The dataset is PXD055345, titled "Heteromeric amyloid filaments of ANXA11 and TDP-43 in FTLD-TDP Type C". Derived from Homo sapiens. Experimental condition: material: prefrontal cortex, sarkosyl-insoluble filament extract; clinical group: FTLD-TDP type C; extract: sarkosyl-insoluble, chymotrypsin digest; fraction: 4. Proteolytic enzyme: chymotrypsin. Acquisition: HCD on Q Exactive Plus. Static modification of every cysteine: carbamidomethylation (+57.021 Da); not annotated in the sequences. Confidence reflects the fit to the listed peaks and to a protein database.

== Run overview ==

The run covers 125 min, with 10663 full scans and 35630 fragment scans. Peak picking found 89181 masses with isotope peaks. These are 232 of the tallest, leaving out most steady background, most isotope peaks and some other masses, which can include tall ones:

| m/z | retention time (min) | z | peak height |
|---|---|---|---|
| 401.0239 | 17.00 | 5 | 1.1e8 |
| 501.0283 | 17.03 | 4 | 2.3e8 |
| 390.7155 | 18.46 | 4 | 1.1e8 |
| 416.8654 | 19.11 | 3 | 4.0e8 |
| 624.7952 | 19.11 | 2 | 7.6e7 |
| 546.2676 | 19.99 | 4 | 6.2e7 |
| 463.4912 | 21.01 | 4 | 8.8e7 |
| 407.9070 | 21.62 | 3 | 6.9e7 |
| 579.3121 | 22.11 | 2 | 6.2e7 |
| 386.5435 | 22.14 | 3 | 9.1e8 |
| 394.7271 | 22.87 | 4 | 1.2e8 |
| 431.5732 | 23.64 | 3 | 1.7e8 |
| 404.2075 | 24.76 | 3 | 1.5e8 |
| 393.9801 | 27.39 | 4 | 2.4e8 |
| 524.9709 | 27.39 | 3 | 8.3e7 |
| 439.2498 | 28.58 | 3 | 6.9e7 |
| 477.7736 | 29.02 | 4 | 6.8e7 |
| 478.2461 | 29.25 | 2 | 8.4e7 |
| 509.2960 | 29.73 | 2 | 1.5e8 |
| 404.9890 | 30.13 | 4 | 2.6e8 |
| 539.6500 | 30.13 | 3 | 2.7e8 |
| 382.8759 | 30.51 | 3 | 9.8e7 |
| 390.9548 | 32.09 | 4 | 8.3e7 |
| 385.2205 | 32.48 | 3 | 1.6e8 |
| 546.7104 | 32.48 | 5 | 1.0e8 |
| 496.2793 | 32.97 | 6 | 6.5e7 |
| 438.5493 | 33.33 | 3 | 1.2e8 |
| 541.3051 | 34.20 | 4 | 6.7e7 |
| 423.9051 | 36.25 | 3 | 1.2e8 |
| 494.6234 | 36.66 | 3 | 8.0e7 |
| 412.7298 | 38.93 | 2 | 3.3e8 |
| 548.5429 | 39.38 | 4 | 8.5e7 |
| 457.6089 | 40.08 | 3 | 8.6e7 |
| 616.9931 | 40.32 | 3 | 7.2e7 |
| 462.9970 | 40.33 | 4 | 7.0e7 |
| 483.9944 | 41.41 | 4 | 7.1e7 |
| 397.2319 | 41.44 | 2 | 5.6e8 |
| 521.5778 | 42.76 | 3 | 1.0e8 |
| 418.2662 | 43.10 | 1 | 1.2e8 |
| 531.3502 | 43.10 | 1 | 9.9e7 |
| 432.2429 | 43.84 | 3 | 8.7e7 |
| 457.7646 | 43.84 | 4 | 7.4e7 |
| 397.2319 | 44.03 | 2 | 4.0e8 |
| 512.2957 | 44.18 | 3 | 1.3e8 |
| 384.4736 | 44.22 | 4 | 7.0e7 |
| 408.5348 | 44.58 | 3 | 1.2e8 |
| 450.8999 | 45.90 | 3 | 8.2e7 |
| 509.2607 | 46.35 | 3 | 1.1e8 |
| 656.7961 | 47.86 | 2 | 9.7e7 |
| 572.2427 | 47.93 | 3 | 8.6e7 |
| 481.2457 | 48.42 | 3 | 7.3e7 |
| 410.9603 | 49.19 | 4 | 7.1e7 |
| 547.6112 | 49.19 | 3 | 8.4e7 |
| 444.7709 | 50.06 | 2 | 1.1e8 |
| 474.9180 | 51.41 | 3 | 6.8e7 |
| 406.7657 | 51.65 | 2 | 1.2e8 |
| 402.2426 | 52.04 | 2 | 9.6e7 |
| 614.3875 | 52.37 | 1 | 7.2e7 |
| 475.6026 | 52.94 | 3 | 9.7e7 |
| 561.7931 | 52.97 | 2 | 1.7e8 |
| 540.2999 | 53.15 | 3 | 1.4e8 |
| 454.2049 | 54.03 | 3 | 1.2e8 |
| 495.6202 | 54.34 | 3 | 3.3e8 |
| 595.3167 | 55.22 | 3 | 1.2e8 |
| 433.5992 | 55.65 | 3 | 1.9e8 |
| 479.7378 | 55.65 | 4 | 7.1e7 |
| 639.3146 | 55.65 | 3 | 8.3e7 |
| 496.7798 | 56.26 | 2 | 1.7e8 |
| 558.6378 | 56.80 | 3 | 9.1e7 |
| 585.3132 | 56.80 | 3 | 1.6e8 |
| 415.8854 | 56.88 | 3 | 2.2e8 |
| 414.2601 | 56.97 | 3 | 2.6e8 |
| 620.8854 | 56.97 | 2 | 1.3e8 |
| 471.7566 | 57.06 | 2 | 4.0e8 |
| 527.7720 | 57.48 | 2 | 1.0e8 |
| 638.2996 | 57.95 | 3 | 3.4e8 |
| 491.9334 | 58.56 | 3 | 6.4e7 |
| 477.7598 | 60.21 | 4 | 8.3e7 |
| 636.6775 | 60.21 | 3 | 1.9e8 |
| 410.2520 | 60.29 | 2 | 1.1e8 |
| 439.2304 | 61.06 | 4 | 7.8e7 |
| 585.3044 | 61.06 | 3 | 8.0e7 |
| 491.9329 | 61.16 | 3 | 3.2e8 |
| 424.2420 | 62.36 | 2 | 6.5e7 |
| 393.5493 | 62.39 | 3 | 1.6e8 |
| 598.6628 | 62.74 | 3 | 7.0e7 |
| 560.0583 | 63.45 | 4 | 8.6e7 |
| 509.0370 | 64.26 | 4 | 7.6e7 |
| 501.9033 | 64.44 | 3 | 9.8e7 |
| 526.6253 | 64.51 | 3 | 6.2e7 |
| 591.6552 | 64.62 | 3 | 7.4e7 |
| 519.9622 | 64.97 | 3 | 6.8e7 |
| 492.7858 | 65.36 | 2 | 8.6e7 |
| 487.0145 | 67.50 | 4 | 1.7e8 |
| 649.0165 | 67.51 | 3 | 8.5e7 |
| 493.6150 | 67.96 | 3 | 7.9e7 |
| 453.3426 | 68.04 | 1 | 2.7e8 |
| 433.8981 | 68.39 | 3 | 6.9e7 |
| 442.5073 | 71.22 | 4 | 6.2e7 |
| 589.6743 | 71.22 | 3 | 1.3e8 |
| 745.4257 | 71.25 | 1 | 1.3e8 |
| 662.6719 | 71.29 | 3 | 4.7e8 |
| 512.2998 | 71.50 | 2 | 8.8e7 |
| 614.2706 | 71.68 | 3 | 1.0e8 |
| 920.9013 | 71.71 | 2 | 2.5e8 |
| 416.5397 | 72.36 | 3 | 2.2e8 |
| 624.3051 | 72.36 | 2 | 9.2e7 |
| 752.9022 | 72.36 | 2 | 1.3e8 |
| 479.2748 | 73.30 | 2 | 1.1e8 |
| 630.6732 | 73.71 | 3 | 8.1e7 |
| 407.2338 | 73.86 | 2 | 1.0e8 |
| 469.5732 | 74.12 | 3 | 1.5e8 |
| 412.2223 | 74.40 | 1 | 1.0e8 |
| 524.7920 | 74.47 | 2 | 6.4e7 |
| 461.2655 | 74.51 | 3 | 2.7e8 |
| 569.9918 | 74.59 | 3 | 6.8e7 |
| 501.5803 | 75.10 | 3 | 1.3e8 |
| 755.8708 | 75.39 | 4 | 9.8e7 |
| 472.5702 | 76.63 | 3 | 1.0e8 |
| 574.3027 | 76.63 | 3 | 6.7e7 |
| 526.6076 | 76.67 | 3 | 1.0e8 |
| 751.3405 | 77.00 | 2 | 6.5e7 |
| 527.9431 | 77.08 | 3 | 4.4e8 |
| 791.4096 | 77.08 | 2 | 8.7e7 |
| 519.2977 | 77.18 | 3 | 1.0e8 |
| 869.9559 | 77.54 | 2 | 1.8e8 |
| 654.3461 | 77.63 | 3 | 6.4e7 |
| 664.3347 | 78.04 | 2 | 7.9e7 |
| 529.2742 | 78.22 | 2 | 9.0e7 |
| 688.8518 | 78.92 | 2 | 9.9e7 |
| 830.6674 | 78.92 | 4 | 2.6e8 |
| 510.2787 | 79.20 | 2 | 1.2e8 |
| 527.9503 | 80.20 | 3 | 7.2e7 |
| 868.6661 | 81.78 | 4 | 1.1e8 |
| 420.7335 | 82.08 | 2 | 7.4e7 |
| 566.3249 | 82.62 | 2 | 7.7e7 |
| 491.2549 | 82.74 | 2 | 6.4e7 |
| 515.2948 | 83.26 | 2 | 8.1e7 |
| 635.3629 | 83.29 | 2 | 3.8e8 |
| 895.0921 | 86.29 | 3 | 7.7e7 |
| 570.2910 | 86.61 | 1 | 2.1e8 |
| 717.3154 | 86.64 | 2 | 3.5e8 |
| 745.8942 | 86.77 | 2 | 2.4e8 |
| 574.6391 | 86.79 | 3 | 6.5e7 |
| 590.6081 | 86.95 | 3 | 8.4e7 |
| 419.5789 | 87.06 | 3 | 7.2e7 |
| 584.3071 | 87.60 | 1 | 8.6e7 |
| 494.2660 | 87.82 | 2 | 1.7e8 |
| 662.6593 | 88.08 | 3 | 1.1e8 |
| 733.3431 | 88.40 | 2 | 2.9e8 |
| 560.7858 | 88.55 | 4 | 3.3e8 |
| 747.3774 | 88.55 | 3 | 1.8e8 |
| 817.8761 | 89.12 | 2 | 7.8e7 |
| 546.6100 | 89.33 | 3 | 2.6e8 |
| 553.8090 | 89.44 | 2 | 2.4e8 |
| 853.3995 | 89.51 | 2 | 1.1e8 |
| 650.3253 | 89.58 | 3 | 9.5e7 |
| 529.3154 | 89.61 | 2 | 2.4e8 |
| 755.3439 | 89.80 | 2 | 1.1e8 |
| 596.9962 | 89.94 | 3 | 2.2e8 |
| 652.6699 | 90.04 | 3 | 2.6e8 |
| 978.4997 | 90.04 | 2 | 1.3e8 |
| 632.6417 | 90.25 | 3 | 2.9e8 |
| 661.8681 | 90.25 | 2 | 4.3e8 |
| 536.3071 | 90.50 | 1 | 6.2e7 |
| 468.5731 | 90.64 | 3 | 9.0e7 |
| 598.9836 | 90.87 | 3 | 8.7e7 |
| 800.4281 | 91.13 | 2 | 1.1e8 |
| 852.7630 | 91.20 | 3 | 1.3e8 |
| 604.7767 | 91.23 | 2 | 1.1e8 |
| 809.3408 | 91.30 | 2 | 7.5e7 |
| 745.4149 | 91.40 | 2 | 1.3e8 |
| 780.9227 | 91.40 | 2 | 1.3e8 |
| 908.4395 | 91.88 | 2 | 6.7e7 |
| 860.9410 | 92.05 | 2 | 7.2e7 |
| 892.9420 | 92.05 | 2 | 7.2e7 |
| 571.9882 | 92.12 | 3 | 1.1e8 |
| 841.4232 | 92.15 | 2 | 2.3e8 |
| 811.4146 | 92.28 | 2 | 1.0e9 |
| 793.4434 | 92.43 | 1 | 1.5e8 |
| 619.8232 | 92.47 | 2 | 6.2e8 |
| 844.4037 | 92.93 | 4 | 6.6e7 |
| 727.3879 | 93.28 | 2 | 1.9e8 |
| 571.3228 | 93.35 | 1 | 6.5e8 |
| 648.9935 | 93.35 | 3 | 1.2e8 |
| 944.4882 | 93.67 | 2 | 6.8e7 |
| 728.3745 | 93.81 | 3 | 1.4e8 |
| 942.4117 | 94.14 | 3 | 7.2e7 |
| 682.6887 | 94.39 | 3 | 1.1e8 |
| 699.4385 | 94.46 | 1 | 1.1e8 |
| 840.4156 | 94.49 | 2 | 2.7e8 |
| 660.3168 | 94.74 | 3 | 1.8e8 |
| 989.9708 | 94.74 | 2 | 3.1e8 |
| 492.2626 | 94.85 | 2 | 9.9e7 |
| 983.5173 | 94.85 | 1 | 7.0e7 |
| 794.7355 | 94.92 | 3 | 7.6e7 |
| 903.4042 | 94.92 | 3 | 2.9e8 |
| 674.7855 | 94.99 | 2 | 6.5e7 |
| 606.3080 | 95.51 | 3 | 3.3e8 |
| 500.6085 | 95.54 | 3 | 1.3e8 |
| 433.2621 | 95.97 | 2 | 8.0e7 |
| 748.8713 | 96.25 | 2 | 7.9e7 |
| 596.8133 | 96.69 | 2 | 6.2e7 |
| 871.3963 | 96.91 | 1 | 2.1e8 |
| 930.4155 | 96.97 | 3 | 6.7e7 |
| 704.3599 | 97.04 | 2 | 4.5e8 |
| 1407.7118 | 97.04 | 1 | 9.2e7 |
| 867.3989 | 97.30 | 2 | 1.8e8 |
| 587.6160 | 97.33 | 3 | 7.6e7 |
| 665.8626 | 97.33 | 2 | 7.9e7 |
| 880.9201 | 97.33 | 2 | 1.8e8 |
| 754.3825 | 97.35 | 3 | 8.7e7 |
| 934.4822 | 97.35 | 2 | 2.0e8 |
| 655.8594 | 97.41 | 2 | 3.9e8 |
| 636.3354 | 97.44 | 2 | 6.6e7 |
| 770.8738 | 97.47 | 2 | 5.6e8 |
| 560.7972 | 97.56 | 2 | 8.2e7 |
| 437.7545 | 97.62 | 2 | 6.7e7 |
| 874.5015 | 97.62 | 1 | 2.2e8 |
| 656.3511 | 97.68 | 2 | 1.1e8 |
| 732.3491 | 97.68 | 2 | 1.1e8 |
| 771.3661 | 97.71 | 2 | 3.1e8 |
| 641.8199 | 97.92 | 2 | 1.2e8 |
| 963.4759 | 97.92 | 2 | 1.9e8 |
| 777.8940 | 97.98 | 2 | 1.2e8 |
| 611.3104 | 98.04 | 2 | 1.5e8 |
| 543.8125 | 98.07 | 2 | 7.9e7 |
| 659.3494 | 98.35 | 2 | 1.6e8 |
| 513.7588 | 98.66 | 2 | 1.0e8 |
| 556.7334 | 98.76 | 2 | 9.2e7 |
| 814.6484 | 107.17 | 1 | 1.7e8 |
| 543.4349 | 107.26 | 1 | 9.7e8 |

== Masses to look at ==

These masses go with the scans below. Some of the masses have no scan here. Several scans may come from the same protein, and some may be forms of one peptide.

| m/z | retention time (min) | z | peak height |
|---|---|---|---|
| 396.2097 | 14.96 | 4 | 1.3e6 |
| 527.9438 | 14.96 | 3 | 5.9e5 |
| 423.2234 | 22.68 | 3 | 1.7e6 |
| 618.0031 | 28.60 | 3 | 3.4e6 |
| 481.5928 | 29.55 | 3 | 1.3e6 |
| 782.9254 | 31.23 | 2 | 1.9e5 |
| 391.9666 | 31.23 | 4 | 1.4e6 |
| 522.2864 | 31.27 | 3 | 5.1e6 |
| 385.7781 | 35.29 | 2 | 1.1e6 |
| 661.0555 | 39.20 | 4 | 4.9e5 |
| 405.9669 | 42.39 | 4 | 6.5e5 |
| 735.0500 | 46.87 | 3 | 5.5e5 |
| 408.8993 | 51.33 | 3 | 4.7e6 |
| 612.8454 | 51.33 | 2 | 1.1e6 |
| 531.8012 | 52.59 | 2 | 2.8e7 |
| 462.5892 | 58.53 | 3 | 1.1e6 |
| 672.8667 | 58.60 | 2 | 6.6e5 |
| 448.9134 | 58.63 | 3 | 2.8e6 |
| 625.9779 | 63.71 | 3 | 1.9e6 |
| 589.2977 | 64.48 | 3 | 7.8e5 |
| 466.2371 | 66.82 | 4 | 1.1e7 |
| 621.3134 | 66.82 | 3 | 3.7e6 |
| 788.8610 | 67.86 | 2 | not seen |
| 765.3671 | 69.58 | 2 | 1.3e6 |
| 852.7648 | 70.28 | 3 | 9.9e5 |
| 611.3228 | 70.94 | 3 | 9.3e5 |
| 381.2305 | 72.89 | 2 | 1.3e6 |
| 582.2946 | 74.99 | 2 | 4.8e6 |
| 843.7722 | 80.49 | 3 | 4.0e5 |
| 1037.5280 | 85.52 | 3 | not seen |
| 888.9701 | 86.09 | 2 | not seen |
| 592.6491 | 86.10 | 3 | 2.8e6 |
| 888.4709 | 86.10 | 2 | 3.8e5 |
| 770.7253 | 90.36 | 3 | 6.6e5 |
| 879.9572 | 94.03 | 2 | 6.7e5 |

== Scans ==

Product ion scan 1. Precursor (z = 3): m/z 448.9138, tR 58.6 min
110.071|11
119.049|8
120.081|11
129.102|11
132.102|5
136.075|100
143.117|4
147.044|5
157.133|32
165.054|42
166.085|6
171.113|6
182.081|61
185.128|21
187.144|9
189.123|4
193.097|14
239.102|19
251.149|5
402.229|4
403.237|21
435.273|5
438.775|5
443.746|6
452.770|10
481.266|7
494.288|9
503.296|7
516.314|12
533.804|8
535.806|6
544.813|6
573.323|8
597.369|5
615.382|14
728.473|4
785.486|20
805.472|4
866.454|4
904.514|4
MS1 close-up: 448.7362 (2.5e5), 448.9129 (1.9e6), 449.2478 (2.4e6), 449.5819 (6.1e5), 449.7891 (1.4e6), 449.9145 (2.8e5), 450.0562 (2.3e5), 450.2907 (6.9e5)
Annotated peaks:
y1	182.08
y2	239.10
b2	185.13
b4	435.27
b7	805.47
b7++	403.24
b8++	452.77
b9++	503.30
b9-H2O++	494.29
b10-H2O++	544.81
b11-H2O++	573.32
a2	157.13
int LH	251.15
Imm-H	110.07
Imm-Y	136.08
ID: AILHVRDVTTGY
Probability: 0.99
Close rivals: nothing close
Protein: Glucose 1,6-bisphosphate synthase (PGM2L1, Q6PCE3)

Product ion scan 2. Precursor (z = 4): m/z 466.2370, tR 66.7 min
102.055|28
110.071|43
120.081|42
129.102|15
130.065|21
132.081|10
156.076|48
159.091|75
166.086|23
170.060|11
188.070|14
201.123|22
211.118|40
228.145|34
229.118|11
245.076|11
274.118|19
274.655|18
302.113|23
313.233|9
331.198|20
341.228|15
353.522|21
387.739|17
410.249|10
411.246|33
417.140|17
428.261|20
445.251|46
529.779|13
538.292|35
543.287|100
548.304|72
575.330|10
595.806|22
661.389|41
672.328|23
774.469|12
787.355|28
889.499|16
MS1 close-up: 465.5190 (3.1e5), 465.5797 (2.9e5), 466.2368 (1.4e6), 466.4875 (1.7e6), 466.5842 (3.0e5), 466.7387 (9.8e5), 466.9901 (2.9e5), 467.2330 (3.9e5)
Annotated peaks:
y1	156.08
y3	411.25
y4	548.30
y4++	274.66
y5	661.39
y5++	331.20
y6	774.47
y6++	387.74
y7	889.50
y7++	445.25
y8++	538.29
y9++	595.81
b2	228.15
b3	341.23
b4	428.26
b5	543.29
b6	672.33
b7	787.36
y8-NH3++	529.78
b2-NH3	211.12
b4-H2O	410.25
a3	313.23
int IS	201.12
int DI	229.12
int DE	245.08
int DW-CO	274.12
int DW	302.11
int DWD	417.14
Imm-E	102.06
Imm-H	110.07
Imm-W	159.09
ID: ARISDEDWDIIHRVH
Probability: 0.90
Close rivals: nothing close
Protein: Peroxisomal multifunctional enzyme type 2 (HSD17B4, P51659)

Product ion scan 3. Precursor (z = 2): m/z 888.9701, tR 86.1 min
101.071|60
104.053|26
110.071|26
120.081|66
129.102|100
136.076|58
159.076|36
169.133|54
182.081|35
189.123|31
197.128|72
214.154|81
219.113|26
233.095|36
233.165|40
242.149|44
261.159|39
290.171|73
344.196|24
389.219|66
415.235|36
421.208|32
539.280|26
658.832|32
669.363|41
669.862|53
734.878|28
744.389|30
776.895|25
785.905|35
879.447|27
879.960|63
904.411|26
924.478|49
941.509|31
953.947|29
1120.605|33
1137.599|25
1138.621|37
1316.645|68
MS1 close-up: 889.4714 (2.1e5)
Annotated peaks:
y2	189.12
y3	290.17
y4	421.21
b2	242.15
b8	941.51
b5-NH3	539.28
b8-NH3	924.48
b10-NH3	1120.61
b12-H2O++	669.36
b12-NH3++	669.86
b13-H2O++	734.88
b14-NH3++	785.91
a1	101.07
a2	214.15
precursor-NH3++	879.96
int TG	159.08
int PV-CO	169.13
int PV	197.13
int FA	219.11
int MT	233.10
int PVF	344.20
int PVFA	415.24
Imm-M	104.05
Imm-F	120.08
ID: QIKGEKEQPVFAMTGL picked at isotope +1
Probability: 0.90
Close rivals: nothing close
Protein: Acylglycerol kinase, mitochondrial (AGK, Q53H12)

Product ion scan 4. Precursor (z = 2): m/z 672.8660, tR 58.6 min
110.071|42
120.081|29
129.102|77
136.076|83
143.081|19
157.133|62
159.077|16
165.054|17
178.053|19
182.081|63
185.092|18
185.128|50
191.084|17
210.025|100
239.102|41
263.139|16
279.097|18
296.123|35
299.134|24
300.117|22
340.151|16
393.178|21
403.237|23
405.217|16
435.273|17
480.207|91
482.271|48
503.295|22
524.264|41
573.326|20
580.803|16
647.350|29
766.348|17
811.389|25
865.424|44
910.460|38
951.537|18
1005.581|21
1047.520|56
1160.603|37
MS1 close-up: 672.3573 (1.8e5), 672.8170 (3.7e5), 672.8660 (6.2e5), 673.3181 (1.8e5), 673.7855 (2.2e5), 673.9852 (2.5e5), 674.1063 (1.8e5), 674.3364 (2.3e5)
Same neutral mass as scan 1, in a different charge state and at about the same time. Shared peaks include that scan's b2, b4, b7++, b9++, y1 and y2.
Annotated peaks:
y1	182.08
y2	239.10
y3	340.15
y7	811.39
y8	910.46
y9	1047.52
y9++	524.26
y10	1160.60
y10++	580.80
b2	185.13
b4	435.27
b7++	403.24
b9	1005.58
b9++	503.30
b11-H2O++	573.33
a2	157.13
int TG	159.08
Imm-H	110.07
Imm-Y	136.08
ID: AILHVRDVTTGY
Probability: 0.99
Close rivals: nothing close
Protein: Glucose 1,6-bisphosphate synthase (PGM2L1, Q6PCE3)

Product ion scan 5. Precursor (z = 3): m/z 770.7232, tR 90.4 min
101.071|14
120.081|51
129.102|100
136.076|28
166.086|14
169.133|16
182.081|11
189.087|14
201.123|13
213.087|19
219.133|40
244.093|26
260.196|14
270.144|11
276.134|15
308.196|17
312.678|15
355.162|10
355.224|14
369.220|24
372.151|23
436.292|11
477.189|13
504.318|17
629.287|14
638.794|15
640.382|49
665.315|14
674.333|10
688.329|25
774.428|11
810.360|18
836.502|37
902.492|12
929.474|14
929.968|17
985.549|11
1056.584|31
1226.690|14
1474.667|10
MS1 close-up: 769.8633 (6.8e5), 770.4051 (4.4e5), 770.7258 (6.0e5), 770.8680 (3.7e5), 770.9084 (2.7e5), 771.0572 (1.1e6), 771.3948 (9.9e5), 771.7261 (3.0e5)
Annotated peaks:
y2	219.13
y6	665.32
y13	1474.67
b6	640.38
b7++	369.22
b8	836.50
b17++	929.47
y2-H2O	201.12
int PPI	308.20
int PEQ	355.16
int KPPI	436.29
int PPIPV	504.32
Imm-Q	101.07
Imm-F	120.08
b17++ 13C	929.97
ID: GFKPPIPVPEQKDPDPDFSTV
Probability: 0.90
Close rivals: nothing close
Protein: Glucose 1,6-bisphosphate synthase (PGM2L1, Q6PCE3)

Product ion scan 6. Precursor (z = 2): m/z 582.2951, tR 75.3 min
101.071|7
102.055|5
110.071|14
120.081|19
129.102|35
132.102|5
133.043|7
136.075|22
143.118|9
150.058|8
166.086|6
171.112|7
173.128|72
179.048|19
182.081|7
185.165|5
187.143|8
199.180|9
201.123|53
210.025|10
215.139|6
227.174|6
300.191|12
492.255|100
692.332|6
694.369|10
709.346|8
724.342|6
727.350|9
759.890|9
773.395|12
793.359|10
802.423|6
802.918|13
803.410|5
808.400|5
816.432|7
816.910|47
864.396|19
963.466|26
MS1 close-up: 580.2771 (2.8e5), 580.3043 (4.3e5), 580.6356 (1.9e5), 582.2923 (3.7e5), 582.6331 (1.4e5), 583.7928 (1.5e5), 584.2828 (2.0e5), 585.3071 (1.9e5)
Annotated peaks:
y1	182.08
y4	492.26
y6	793.36
y7	864.40
y8	963.47
b2	201.12
b3	300.19
a2	173.13
int VA-CO	143.12
int VA	171.11
Imm-Y	136.08
ID: TVVAWDPRGY
Probability: 0.99
Close rivals: nothing close
Protein: Serine hydrolase BPHL (BPHL, Q86WA6)

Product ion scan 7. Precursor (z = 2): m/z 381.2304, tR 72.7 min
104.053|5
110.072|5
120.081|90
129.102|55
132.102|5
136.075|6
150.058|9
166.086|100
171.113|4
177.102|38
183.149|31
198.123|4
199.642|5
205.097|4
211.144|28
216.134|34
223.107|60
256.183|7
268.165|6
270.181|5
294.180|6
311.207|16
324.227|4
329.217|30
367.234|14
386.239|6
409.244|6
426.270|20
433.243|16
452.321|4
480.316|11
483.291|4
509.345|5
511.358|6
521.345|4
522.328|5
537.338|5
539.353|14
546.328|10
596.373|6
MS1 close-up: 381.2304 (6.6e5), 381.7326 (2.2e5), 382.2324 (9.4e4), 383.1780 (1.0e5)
Annotated peaks:
y1	166.09
y2	223.11
y4	433.24
y5	546.33
b2	216.13
b3	329.22
b4	426.27
b5	539.35
b5++	270.18
b6	596.37
y2-H2O	205.10
b2-H2O	198.12
b3-H2O	311.21
b4-NH3	409.24
b5-H2O	521.35
b5-NH3	522.33
a5	511.36
int IG	171.11
int IP-CO	183.15
int IP	211.14
int PIG	268.17
int IPI	324.23
int KIPI	452.32
Imm-F	120.08
ID: SKIPIGF
Probability: 0.75
Close rivals: something else, probability 0.25
Protein: Acylglycerol kinase, mitochondrial (AGK, Q53H12), if the peptide is right

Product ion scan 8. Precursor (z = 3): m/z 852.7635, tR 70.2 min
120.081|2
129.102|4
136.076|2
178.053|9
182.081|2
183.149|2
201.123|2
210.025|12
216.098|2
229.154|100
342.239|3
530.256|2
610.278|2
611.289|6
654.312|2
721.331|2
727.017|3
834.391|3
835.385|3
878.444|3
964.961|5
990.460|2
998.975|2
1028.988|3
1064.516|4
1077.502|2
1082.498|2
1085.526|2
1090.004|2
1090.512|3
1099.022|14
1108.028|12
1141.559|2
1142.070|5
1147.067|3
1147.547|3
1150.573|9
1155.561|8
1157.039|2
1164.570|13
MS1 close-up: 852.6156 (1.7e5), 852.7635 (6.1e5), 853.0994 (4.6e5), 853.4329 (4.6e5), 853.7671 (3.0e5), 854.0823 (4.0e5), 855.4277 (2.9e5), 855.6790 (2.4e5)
Annotated peaks: no ion series assigned
ID: not identified

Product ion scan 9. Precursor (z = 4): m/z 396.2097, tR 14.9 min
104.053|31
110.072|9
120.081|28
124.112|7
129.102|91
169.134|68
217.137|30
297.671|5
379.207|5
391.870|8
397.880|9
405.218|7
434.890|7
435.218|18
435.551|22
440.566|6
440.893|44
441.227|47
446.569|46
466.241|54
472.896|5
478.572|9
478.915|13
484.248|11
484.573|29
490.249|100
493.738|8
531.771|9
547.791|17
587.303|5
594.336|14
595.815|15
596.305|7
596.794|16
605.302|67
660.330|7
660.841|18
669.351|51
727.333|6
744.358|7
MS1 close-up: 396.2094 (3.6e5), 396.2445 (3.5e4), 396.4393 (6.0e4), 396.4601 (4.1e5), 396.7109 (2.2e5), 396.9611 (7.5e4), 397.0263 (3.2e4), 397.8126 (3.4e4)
Annotated peaks:
y3	379.21
y4	466.24
y5	594.34
y5++	297.67
y7++	405.22
y9++	547.79
y10++	605.30
y11++	669.35
y11+++	446.57
y12+++	490.25
y10-NH3++	596.79
y11-NH3++	660.84
a2	217.14
Imm-M	104.05
Imm-F	120.08
ID: LMKDRETNKSRGF
Probability: 0.99
Close rivals: nothing close
Protein: RNA-binding motif protein, X chromosome (RBMX, P38159) (or a close relative)

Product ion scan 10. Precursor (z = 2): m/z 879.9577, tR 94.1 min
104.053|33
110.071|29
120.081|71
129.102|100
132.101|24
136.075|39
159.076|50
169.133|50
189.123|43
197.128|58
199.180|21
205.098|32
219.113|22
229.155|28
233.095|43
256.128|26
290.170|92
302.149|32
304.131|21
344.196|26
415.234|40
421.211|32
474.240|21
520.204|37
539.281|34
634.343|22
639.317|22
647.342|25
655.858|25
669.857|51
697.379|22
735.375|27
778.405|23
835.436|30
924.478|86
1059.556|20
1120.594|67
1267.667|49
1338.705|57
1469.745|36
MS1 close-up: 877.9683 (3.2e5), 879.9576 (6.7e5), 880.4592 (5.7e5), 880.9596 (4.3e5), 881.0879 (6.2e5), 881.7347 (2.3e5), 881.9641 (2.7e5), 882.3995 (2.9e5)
Annotated peaks:
y1	132.10
y2	189.12
y3	290.17
y4	421.21
y6	639.32
y8	835.44
b5	539.28
b8	924.48
b10	1120.59
b11	1267.67
b11++	634.34
b12	1338.71
b12++	669.86
b13	1469.75
b13++	735.38
y5-H2O	474.24
b7-H2O	778.41
a2	197.13
int TG	159.08
int MT-CO	205.10
int FA	219.11
int MT	233.10
int AMT	304.13
int PVF	344.20
int PVFA	415.23
Imm-M	104.05
Imm-F	120.08
ID: [-17.0265]-QIKGEKEQPVFAMTGL
Probability: 0.99
Close rivals: nothing close
Protein: Acylglycerol kinase, mitochondrial (AGK, Q53H12)

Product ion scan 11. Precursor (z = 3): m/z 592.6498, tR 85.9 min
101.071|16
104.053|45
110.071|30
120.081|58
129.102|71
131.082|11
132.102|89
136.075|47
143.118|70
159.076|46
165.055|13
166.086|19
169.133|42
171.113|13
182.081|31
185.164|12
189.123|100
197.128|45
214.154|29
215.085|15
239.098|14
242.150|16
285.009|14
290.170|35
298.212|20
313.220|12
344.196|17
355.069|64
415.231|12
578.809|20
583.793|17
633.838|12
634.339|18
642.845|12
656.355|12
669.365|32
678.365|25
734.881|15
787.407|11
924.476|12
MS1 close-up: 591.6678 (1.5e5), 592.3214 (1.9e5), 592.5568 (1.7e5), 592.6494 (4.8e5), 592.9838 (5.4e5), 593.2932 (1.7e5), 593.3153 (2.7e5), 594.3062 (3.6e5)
Compared with scan 10, this peptide measures about 17.03 Da heavier. The peaks in common include scan 10's y1, y2 and y3. Shifted by that mass, divided by the ion's charge: that scan's b11++ to 642.85, b12++ to 678.37.
Annotated peaks:
y1	132.10
y2	189.12
y3	290.17
b2	242.15
b11++	642.85
b12++	678.37
y2-H2O	171.11
b8-NH3	924.48
b11-H2O++	633.84
b11-NH3++	634.34
b12-H2O++	669.37
b13-H2O++	734.88
a1	101.07
a2	214.15
int TG-CO	131.08
int TG	159.08
int PV-CO	169.13
int PV	197.13
int PVF	344.20
int PVFA	415.23
Imm-M	104.05
Imm-F	120.08
ID: QIKGEKEQPVFAMTGL
Probability: 0.90
Close rivals: nothing close
Protein: Acylglycerol kinase, mitochondrial (AGK, Q53H12)

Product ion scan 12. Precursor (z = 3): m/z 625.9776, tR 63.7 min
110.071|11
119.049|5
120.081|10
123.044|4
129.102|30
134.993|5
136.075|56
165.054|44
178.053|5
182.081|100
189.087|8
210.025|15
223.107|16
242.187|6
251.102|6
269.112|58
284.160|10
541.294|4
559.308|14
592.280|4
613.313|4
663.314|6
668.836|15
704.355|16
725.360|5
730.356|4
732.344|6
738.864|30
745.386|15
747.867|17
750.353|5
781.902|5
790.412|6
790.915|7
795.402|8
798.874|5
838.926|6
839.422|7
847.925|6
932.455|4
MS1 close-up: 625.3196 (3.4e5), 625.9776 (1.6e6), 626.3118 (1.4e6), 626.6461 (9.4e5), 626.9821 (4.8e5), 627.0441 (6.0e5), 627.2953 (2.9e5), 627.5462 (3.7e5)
Annotated peaks:
y1	182.08
y2	269.11
b2	189.09
b5	559.31
b6	745.39
b11++	668.84
b12++	704.36
b13++	747.87
b15++	847.93
y2-H2O	251.10
b3-H2O	284.16
b5-H2O	541.29
b13-H2O++	738.86
b14-H2O++	795.40
b15-H2O++	838.93
int LK	242.19
int PQTHQ	592.28
Imm-H	110.07
Imm-Y	136.08
b15-H2O++ 13C	839.42
ID: STLKEWPQTHQASISY
Probability: 0.99
Close rivals: nothing close
Protein: Acylglycerol kinase, mitochondrial (AGK, Q53H12)

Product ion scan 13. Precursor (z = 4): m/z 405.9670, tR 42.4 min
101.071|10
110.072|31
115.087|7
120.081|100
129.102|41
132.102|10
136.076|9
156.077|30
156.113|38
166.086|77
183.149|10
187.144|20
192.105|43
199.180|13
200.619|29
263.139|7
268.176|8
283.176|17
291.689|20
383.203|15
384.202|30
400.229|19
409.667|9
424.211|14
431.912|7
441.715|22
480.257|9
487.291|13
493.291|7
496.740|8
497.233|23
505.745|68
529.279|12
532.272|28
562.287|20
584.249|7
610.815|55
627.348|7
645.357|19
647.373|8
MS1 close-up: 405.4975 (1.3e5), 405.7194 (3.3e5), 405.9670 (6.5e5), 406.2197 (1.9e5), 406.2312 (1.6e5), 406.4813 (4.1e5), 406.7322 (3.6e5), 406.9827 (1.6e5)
Annotated peaks:
y5++	384.20
y6++	441.72
y7++	505.75
y8++	562.29
y9++	610.82
b3	400.23
b3++	200.62
b11+++	480.26
y7-H2O++	496.74
y7-NH3++	497.23
b2-NH3	268.18
b3-NH3	383.20
b3-NH3++	192.11
Imm-Q	101.07
Imm-Y	136.08
ID: KRDPLQDICRRY picked at isotope +1
Probability: 0.99
Close rivals: nothing close
Protein: Glucose 1,6-bisphosphate synthase (PGM2L1, Q6PCE3)

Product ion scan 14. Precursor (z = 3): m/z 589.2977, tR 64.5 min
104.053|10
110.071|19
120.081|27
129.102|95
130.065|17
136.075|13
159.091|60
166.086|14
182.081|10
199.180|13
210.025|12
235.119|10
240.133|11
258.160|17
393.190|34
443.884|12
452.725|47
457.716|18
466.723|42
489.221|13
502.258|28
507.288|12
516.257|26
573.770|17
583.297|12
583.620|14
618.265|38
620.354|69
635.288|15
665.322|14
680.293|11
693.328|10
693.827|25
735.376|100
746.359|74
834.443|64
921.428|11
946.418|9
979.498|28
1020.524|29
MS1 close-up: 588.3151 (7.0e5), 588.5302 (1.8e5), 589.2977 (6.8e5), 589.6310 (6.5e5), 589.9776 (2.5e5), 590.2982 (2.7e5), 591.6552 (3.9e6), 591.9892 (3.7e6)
Annotated peaks:
y1	166.09
y5	620.35
y6	735.38
y7	834.44
y8	1020.52
b4	489.22
b5	618.27
b6	746.36
b7++	466.72
b8++	516.26
b9++	573.77
b7-H2O++	457.72
precursor-H2O+++	583.30
precursor-NH3+++	583.62
Imm-F	120.08
Imm-W	159.09
ID: ARTCEKWVDGIRQF
Probability: 0.99
Close rivals: nothing close
Protein: Serine hydrolase BPHL (BPHL, Q86WA6)

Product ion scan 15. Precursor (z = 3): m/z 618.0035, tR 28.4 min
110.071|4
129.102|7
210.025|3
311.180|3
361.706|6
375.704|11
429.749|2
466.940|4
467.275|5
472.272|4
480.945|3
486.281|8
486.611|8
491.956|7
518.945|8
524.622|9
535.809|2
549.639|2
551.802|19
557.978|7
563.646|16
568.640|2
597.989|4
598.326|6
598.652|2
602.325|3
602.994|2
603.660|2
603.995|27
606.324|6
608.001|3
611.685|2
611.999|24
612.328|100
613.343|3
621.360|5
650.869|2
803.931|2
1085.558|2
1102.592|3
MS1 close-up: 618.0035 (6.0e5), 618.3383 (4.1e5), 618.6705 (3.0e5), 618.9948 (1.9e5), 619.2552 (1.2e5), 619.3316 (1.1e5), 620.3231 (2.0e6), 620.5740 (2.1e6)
Annotated peaks:
y9	1102.59
y9++	551.80
b6	621.36
b6++	311.18
b7++	375.70
b12++	650.87
y9-NH3	1085.56
precursor-H2O+++	612.00
precursor-NH3+++	612.33
ID: GGPPRREPLPSRRDVY
Probability: 0.60
Close rivals: something else, probability 0.40
Protein: RNA-binding motif protein, X chromosome (RBMX, P38159) (or a close relative), if the peptide is right

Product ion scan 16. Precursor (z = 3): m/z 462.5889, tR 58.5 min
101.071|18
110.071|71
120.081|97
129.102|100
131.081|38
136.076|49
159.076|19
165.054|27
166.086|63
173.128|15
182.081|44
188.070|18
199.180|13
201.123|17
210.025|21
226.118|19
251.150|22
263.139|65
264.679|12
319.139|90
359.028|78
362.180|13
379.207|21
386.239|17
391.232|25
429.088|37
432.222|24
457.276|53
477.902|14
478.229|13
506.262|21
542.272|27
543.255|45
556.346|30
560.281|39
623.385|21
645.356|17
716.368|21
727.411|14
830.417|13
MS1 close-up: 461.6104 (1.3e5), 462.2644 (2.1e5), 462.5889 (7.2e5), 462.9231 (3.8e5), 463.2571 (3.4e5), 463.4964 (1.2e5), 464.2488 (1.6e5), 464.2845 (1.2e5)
Annotated peaks:
y1	182.08
y2	319.14
y3	432.22
y4	560.28
y6	716.37
y7	830.42
b2	159.08
b4	386.24
b5	457.28
b6	556.35
b8	727.41
y4-H2O	542.27
y4-NH3	543.26
a2	131.08
int LH	251.15
int QLH	379.21
Imm-Q	101.07
Imm-H	110.07
Imm-Y	136.08
ID: SAKVAVNGVQLHY
Probability: 0.99
Close rivals: nothing close
Protein: Serine hydrolase BPHL (BPHL, Q86WA6)

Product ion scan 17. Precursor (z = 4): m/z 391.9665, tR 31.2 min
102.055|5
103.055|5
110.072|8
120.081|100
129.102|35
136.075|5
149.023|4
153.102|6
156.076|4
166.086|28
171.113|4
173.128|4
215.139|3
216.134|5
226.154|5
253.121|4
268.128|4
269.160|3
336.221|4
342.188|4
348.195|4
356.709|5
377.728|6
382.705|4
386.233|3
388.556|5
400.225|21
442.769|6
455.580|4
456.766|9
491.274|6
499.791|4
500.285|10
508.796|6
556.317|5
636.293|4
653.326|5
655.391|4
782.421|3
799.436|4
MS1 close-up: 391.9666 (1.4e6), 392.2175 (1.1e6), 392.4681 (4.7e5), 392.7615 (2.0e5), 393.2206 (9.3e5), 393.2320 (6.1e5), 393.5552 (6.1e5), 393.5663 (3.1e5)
Annotated peaks:
y1	166.09
y2	253.12
y6	653.33
b6++	356.71
b7	799.44
b7++	400.23
b8++	456.77
b9++	500.29
y6-NH3	636.29
b2-H2O++	120.08
b6-NH3++	348.20
b7-NH3	782.42
b9-H2O++	491.27
int SK	216.13
Imm-E	102.06
ID: KQRVEASISKANSF
Probability: 0.90
Close rivals: nothing close
Protein: Complement C4-A (C4A, P0C0L4)

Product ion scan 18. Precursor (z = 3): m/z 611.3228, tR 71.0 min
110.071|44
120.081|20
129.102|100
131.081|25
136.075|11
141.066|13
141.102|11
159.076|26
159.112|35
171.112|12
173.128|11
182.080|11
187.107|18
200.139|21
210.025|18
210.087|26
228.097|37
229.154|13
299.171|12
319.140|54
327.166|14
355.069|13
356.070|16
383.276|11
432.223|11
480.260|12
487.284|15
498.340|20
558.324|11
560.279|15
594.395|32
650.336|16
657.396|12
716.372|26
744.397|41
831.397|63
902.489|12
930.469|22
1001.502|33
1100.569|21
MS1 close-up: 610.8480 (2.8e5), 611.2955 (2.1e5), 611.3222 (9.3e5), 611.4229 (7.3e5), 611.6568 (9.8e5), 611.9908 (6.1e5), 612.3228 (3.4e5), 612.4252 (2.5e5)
Relative to scan 16, the neutral mass is about 446.20 Da heavier. The peaks in common include that scan's y1, y2, y3, y4 and y6.
Annotated peaks:
y1	182.08
y2	319.14
y3	432.22
y4	560.28
y6	716.37
y7	831.40
y8	930.47
y9	1001.50
y10	1100.57
y14++	744.40
b2	159.08
b10	902.49
b2-H2O	141.07
b3-H2O	228.10
b4-H2O	327.17
a2	131.08
int SV-CO	159.11
int VA	171.11
int SV	187.11
int AK	200.14
Imm-H	110.07
Imm-Y	136.08
ID: GTSVTSAKVAVN[+0.9840]GVQLHY
Probability: 0.99
Close rivals: nothing close
Protein: Serine hydrolase BPHL (BPHL, Q86WA6)

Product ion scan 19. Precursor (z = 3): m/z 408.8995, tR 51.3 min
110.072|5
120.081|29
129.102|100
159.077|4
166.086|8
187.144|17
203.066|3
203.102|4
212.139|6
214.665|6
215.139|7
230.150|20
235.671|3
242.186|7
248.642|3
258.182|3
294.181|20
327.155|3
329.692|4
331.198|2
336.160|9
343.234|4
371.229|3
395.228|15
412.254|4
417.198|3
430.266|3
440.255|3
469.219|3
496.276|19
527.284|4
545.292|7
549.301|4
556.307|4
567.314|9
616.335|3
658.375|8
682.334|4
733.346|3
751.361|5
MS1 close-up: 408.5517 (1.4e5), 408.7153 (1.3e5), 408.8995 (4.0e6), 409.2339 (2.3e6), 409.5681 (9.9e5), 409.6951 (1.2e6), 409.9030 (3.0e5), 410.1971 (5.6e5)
Annotated peaks:
y1	166.09
y2	294.18
y3	395.23
y4	496.28
y4++	248.64
y5	567.31
y6	682.33
y10++	556.31
b2	242.19
b3	343.23
b6	658.38
b6++	329.69
y5-H2O	549.30
y7-H2O	751.36
int TTK	331.20
int TLSD	417.20
int KTLS	430.27
Imm-F	120.08
ID: LKTLSDATTKF
Probability: 0.98
Close rivals: nothing close
Protein: CYFIP-related Rac1 interactor B (CYRIB, Q9NUQ9)

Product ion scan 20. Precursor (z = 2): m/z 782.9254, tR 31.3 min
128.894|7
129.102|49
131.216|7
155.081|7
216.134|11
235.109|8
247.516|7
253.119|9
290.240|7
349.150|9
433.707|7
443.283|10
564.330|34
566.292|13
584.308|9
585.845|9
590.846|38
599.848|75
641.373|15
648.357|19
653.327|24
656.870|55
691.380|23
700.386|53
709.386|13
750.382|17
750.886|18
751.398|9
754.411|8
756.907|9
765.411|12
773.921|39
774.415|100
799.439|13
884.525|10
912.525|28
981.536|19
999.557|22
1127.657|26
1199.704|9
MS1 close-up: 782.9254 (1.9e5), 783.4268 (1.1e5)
Same neutral mass as scan 17, at another charge and at about the same time. The peaks in common include that scan's b7, y2 and y6.
Annotated peaks:
y2	253.12
y5	566.29
y6	653.33
b5	641.37
b7	799.44
b8	912.53
b9	999.56
b10	1127.66
b10++	564.33
b11++	599.85
b12++	656.87
b13++	700.39
y2-H2O	235.11
y3-H2O	349.15
b11-H2O++	590.85
b12-NH3++	648.36
b13-H2O++	691.38
a8	884.53
precursor-H2O++	773.92
precursor-NH3++	774.42
int SK	216.13
ID: KQRVEASISKANSF
Probability: 0.99
Close rivals: nothing close
Protein: Complement C4-A (C4A, P0C0L4)

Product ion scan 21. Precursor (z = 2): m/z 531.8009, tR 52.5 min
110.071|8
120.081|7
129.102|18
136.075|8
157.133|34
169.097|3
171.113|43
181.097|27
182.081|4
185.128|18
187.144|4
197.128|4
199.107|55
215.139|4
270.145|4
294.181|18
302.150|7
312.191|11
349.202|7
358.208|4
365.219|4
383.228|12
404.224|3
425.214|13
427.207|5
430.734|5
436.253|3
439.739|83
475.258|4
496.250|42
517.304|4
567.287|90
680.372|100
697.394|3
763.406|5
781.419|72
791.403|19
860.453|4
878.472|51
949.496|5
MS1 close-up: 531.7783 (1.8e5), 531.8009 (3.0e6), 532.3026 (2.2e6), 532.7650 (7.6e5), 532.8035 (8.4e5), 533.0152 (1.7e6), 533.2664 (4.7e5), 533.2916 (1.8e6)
Annotated peaks:
y1	182.08
y3	425.21
y4	496.25
y5	567.29
y6	680.37
y7	781.42
y8	878.47
y8++	439.74
y9++	475.26
b2	185.13
b4	383.23
y7-H2O	763.41
y8-H2O	860.45
y8-H2O++	430.73
b4-H2O	365.22
a2	157.13
int AP	169.10
int PT-CO	171.11
int PT-H2O	181.10
int TL-CO	187.14
int TL-H2O	197.13
int PT	199.11
int TL	215.14
int APT	270.15
int PTL-H2O	294.18
int PTL	312.19
Imm-Y	136.08
ID: LAPTLAASRY
Probability: 0.99
Close rivals: nothing close
Protein: Complement C4-A (C4A, P0C0L4) (or a close relative)

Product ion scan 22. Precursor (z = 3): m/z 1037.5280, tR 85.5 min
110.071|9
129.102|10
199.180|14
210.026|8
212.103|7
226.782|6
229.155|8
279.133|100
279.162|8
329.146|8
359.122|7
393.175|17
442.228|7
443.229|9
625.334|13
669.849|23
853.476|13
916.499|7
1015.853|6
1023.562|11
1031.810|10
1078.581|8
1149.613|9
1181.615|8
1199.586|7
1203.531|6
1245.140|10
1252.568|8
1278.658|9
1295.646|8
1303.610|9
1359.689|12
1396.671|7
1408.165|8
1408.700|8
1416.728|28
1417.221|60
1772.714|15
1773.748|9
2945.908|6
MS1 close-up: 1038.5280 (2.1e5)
Annotated peaks:
y2	279.13
y3	393.18
b11	1078.58
b12	1149.61
b13	1278.66
b18++	916.50
b20++	1023.56
b24++	1245.14
b25++	1295.65
b26++	1359.69
b27++	1416.73
a2	199.18
int EKSP	442.23
b27++ 13C	1417.22
ID: LIGGGREPQGLAEKSPLQTIGEEQTQNPY
Probability: 0.90
Close rivals: nothing close
Protein: WD repeat-containing protein 41 (WDR41, Q9HAD4)

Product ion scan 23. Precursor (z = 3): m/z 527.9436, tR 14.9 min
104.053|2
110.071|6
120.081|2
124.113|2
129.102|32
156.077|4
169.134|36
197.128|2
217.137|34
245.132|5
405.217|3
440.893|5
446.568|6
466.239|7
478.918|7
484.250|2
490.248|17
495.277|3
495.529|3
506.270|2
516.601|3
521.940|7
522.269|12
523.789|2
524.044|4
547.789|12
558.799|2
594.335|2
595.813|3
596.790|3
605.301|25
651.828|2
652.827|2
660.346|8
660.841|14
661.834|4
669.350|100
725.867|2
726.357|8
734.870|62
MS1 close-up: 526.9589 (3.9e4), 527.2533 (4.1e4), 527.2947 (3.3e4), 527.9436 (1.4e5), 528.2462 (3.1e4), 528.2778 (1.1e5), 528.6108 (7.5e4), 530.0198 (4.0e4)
Same neutral mass as scan 9, at another charge and at about the same time. Recurring here: scan 9's y4, y5, y7++, y9++, y10++, y11++, y11+++ and y12+++.
Annotated peaks:
y4	466.24
y5	594.34
y7++	405.22
y9++	547.79
y10++	605.30
y11++	669.35
y11+++	446.57
y12++	734.87
y12+++	490.25
b2	245.13
b9++	558.80
y10-NH3++	596.79
y11-H2O++	660.35
y11-NH3++	660.84
y12-H2O++	725.87
y12-NH3++	726.36
a2	217.14
precursor-H2O+++	521.94
precursor-NH3+++	522.27
Imm-M	104.05
Imm-F	120.08
ID: LMKDRETNKSRGF
Probability: 0.99
Close rivals: nothing close
Protein: RNA-binding motif protein, X chromosome (RBMX, P38159) (or a close relative)

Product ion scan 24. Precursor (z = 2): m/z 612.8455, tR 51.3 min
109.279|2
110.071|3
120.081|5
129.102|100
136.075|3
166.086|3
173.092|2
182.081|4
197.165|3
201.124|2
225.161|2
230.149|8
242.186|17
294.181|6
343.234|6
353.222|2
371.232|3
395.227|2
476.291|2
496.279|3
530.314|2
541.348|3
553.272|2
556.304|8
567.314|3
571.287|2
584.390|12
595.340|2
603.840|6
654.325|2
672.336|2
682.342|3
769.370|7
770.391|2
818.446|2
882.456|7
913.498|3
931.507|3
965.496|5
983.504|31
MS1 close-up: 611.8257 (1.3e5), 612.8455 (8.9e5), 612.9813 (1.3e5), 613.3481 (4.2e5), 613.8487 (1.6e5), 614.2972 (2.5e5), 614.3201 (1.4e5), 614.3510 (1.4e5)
The same neutral mass as scan 19, in a different charge state and at about the same time. Shared peaks include scan 19's b3, y1, y2, y3, y4, y5, y6 and y10++.
Annotated peaks:
y1	166.09
y2	294.18
y3	395.23
y4	496.28
y5	567.31
y6	682.34
y7	769.37
y8	882.46
y9	983.50
y10++	556.30
b2	242.19
b3	343.23
b9	931.51
b10++	530.31
y9-H2O	965.50
b2-NH3	225.16
b9-H2O	913.50
precursor-H2O++	603.84
int AT	173.09
int LS	201.12
int KT	230.15
Imm-F	120.08
ID: LKTLSDATTKF
Probability: 0.99
Close rivals: nothing close
Protein: CYFIP-related Rac1 interactor B (CYRIB, Q9NUQ9)

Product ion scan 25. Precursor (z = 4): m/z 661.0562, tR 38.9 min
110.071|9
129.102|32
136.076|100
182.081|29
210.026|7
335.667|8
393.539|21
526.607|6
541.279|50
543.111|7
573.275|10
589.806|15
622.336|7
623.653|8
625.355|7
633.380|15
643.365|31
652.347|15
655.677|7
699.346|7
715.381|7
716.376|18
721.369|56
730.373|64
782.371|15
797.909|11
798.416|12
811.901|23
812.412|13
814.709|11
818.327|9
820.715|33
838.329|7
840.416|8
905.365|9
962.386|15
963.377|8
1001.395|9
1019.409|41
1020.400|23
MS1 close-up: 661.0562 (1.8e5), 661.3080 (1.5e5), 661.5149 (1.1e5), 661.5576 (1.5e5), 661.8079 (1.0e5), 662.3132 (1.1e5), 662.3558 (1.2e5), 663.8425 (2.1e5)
Annotated peaks:
y1	182.08
y6	818.33
y7	905.37
y8	962.39
y9	1019.41
b6	573.28
b7++	335.67
b11++	541.28
b12++	589.81
b12+++	393.54
b15++	730.37
b16++	811.90
b17++	840.42
b23+++	782.37
b24+++	820.72
y9-H2O	1001.40
b15-H2O++	721.37
Imm-Y	136.08
ID: GNSRSAPPTRGPPPSYGGSSRYDDY
Probability: 0.90
Close rivals: nothing close
Protein: RNA-binding motif protein, X chromosome (RBMX, P38159)

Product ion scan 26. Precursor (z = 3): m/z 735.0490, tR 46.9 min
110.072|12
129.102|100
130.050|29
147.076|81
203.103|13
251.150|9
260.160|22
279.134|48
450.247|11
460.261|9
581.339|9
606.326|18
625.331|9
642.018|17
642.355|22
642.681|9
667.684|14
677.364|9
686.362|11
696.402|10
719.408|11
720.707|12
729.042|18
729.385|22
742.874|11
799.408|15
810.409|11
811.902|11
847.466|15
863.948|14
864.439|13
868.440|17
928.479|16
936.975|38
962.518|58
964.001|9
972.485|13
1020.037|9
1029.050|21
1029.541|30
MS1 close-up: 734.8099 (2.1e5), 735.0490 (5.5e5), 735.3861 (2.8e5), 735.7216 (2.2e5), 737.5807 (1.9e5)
Annotated peaks:
y1	147.08
y2	260.16
y5	606.33
y6	719.41
y7	847.47
y14++	811.90
y15++	868.44
y16++	936.98
y17+++	667.68
b2	203.10
b5	581.34
b7	810.41
b13++	742.87
b14++	799.41
b17++	972.49
b18++	1029.05
y1-NH3	130.05
b4-H2O	450.25
b6-H2O	677.36
b18-H2O++	1020.04
precursor-H2O+++	729.04
precursor-NH3+++	729.39
int HL	251.15
Imm-H	110.07
ID: TTKHLNDETTSKQIKSMLQ
Probability: 0.99
Close rivals: nothing close
Protein: CYFIP-related Rac1 interactor B (CYRIB, Q9NUQ9)

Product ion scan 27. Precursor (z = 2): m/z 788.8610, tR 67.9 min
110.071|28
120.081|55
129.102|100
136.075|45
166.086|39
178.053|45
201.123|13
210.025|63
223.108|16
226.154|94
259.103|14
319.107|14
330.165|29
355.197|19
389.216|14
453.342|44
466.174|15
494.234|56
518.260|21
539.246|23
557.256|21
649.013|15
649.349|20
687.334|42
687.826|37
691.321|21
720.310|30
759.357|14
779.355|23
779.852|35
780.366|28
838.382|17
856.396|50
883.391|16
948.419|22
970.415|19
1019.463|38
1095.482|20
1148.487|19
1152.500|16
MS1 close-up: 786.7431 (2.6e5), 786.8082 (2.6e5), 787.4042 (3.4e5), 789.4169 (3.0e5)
Annotated peaks:
y1	166.09
y6	759.36
y7	856.40
y8	1019.46
y9	1148.49
y11++	687.33
b5	557.26
b6	720.31
y4-H2O	466.17
y7-H2O	838.38
b5-H2O	539.25
precursor-H2O++	779.36
precursor-NH3++	779.85
int CGT	319.11
int PKE	355.20
int YPK	389.22
int PKEY	518.26
int PKFCGT	691.32
Imm-F	120.08
Imm-Y	136.08
ID: DSPKEYPKFCGTF picked at isotope +1
Probability: 0.99
Close rivals: nothing close
Protein: Glucose 1,6-bisphosphate synthase (PGM2L1, Q6PCE3)

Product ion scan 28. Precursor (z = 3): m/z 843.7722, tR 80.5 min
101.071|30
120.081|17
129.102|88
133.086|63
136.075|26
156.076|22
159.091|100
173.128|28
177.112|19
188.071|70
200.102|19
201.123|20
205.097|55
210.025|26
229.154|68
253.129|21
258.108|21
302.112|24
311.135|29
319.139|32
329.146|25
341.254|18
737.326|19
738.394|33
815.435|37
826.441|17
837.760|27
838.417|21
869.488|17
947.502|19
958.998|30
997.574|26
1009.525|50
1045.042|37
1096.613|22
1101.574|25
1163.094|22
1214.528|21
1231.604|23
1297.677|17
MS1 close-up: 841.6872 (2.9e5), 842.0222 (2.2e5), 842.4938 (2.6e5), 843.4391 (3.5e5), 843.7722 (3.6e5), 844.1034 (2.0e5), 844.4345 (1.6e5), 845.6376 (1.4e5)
Annotated peaks:
y1	205.10
y2	319.14
y10	1231.60
b3	341.25
b9	997.57
b16++	826.44
y2-NH3	302.11
precursor-NH3+++	837.76
int AQE-H2O	311.14
int AQE	329.15
Imm-Q	101.07
Imm-W	159.09
ID: KVLSLAQEQVGGSPEKLQETSNW picked at isotope +1
Probability: 0.90
Close rivals: nothing close
Protein: Complement C4-A (C4A, P0C0L4) (or a close relative)

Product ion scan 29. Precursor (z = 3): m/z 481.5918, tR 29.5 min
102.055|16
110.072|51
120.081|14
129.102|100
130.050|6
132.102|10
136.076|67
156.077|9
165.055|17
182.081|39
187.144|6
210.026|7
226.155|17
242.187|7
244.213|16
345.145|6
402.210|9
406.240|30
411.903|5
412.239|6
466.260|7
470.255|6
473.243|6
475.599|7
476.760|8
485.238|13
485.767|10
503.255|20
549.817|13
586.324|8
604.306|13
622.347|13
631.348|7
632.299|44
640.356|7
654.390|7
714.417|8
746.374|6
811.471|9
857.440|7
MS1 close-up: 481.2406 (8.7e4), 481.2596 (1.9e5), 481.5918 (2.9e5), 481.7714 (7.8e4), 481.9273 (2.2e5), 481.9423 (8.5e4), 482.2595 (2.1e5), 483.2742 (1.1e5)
Annotated peaks:
y1	182.08
y2	345.15
y3	473.24
y4	586.32
y5	714.42
y6	811.47
y6++	406.24
b4	402.21
b5	503.26
b6	632.30
b8	857.44
b9++	485.77
b10++	549.82
b11++	631.35
b9-H2O++	476.76
b11-H2O++	622.35
a6	604.31
int PK	226.16
int KI	242.19
Imm-E	102.06
Imm-Y	136.08
ID: RTSGTEPKIKYY
Probability: 0.99
Close rivals: nothing close
Protein: Glucose 1,6-bisphosphate synthase (PGM2L1, Q6PCE3) (or a close relative)

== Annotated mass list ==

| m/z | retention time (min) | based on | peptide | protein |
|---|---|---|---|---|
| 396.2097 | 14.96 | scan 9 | LMKDRETNKSRGF | RBMX (or a close relative) |
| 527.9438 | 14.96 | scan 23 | LMKDRETNKSRGF | RBMX (or a close relative) |
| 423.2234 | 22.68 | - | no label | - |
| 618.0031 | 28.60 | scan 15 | GGPPRREPLPSRRDVY (uncertain) | RBMX (or a close relative), if the peptide is right |
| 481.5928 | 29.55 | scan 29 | RTSGTEPKIKYY | PGM2L1 (or a close relative) |
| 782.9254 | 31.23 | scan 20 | KQRVEASISKANSF | C4A |
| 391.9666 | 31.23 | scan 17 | KQRVEASISKANSF | C4A |
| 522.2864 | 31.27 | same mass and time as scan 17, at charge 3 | KQRVEASISKANSF | C4A |
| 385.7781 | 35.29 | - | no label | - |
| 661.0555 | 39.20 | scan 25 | GNSRSAPPTRGPPPSYGGSSRYDDY | RBMX |
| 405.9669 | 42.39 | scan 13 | KRDPLQDICRRY picked at isotope +1 | PGM2L1 |
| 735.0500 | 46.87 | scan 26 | TTKHLNDETTSKQIKSMLQ | CYRIB |
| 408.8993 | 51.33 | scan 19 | LKTLSDATTKF | CYRIB |
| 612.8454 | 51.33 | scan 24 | LKTLSDATTKF | CYRIB |
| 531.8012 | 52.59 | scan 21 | LAPTLAASRY | C4A (or a close relative) |
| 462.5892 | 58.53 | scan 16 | SAKVAVNGVQLHY | BPHL |
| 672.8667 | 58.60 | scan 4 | AILHVRDVTTGY | PGM2L1 |
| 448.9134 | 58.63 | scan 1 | AILHVRDVTTGY | PGM2L1 |
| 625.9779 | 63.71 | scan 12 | STLKEWPQTHQASISY | AGK |
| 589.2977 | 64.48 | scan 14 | ARTCEKWVDGIRQF | BPHL |
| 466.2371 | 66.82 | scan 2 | ARISDEDWDIIHRVH | HSD17B4 |
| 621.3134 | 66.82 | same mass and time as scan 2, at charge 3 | ARISDEDWDIIHRVH | HSD17B4 |
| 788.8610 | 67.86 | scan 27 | DSPKEYPKFCGTF picked at isotope +1 | PGM2L1 |
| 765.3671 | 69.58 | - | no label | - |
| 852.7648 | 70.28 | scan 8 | no label | - |
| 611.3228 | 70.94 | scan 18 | GTSVTSAKVAVN[+0.9840]GVQLHY | BPHL |
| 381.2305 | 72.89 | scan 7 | SKIPIGF (uncertain) | AGK, if the peptide is right |
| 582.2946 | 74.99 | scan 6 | TVVAWDPRGY | BPHL |
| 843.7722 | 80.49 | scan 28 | KVLSLAQEQVGGSPEKLQETSNW picked at isotope +1 | C4A (or a close relative) |
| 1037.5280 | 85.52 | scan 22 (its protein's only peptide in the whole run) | LIGGGREPQGLAEKSPLQTIGEEQTQNPY | WDR41 (rests on one peptide) |
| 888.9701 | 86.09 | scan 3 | QIKGEKEQPVFAMTGL picked at isotope +1 | AGK |
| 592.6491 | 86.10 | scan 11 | QIKGEKEQPVFAMTGL | AGK |
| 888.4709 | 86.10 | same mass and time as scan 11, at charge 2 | QIKGEKEQPVFAMTGL | AGK |
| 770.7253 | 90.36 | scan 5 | GFKPPIPVPEQKDPDPDFSTV | PGM2L1 |
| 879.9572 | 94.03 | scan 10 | [-17.0265]-QIKGEKEQPVFAMTGL | AGK |

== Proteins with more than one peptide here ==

- Scans 1, 4, 5, 13, 27 and 29: 5 peptides of Glucose 1,6-bisphosphate synthase (PGM2L1, Q6PCE3). These scans cover residues 228-239, 281-301, 511-535 and 568-579 of its 622 residues. 1 of the peptides could also come from a close relative.
- Scans 3, 10, 11 and 12: 2 peptides of Acylglycerol kinase, mitochondrial (AGK, Q53H12). These scans cover residues 194-209 and 239-254 of its 422 residues. Scan 7 may belong here too.
- Scans 6, 14, 16 and 18: 4 peptides of Serine hydrolase BPHL (BPHL, Q86WA6). These scans cover residues 36-53, 90-99 and 203-216 of its 291 residues.
- Scans 9, 23 and 25: 2 peptides of RNA-binding motif protein, X chromosome (RBMX, P38159). These scans cover residues 39-51 and 289-313 of its 391 residues. 1 of the peptides could also come from a close relative. Scan 15 may belong here too.
- Scans 17, 20, 21 and 28: 3 peptides of Complement C4-A (C4A, P0C0L4). These scans cover residues 1018-1027, 1084-1106 and 1165-1178 of its 1744 residues. 2 of the peptides could also come from a close relative.
- Scans 19, 24 and 26: 2 peptides of CYFIP-related Rac1 interactor B (CYRIB, Q9NUQ9). These scans cover residues 198-208 and 306-324 of its 324 residues.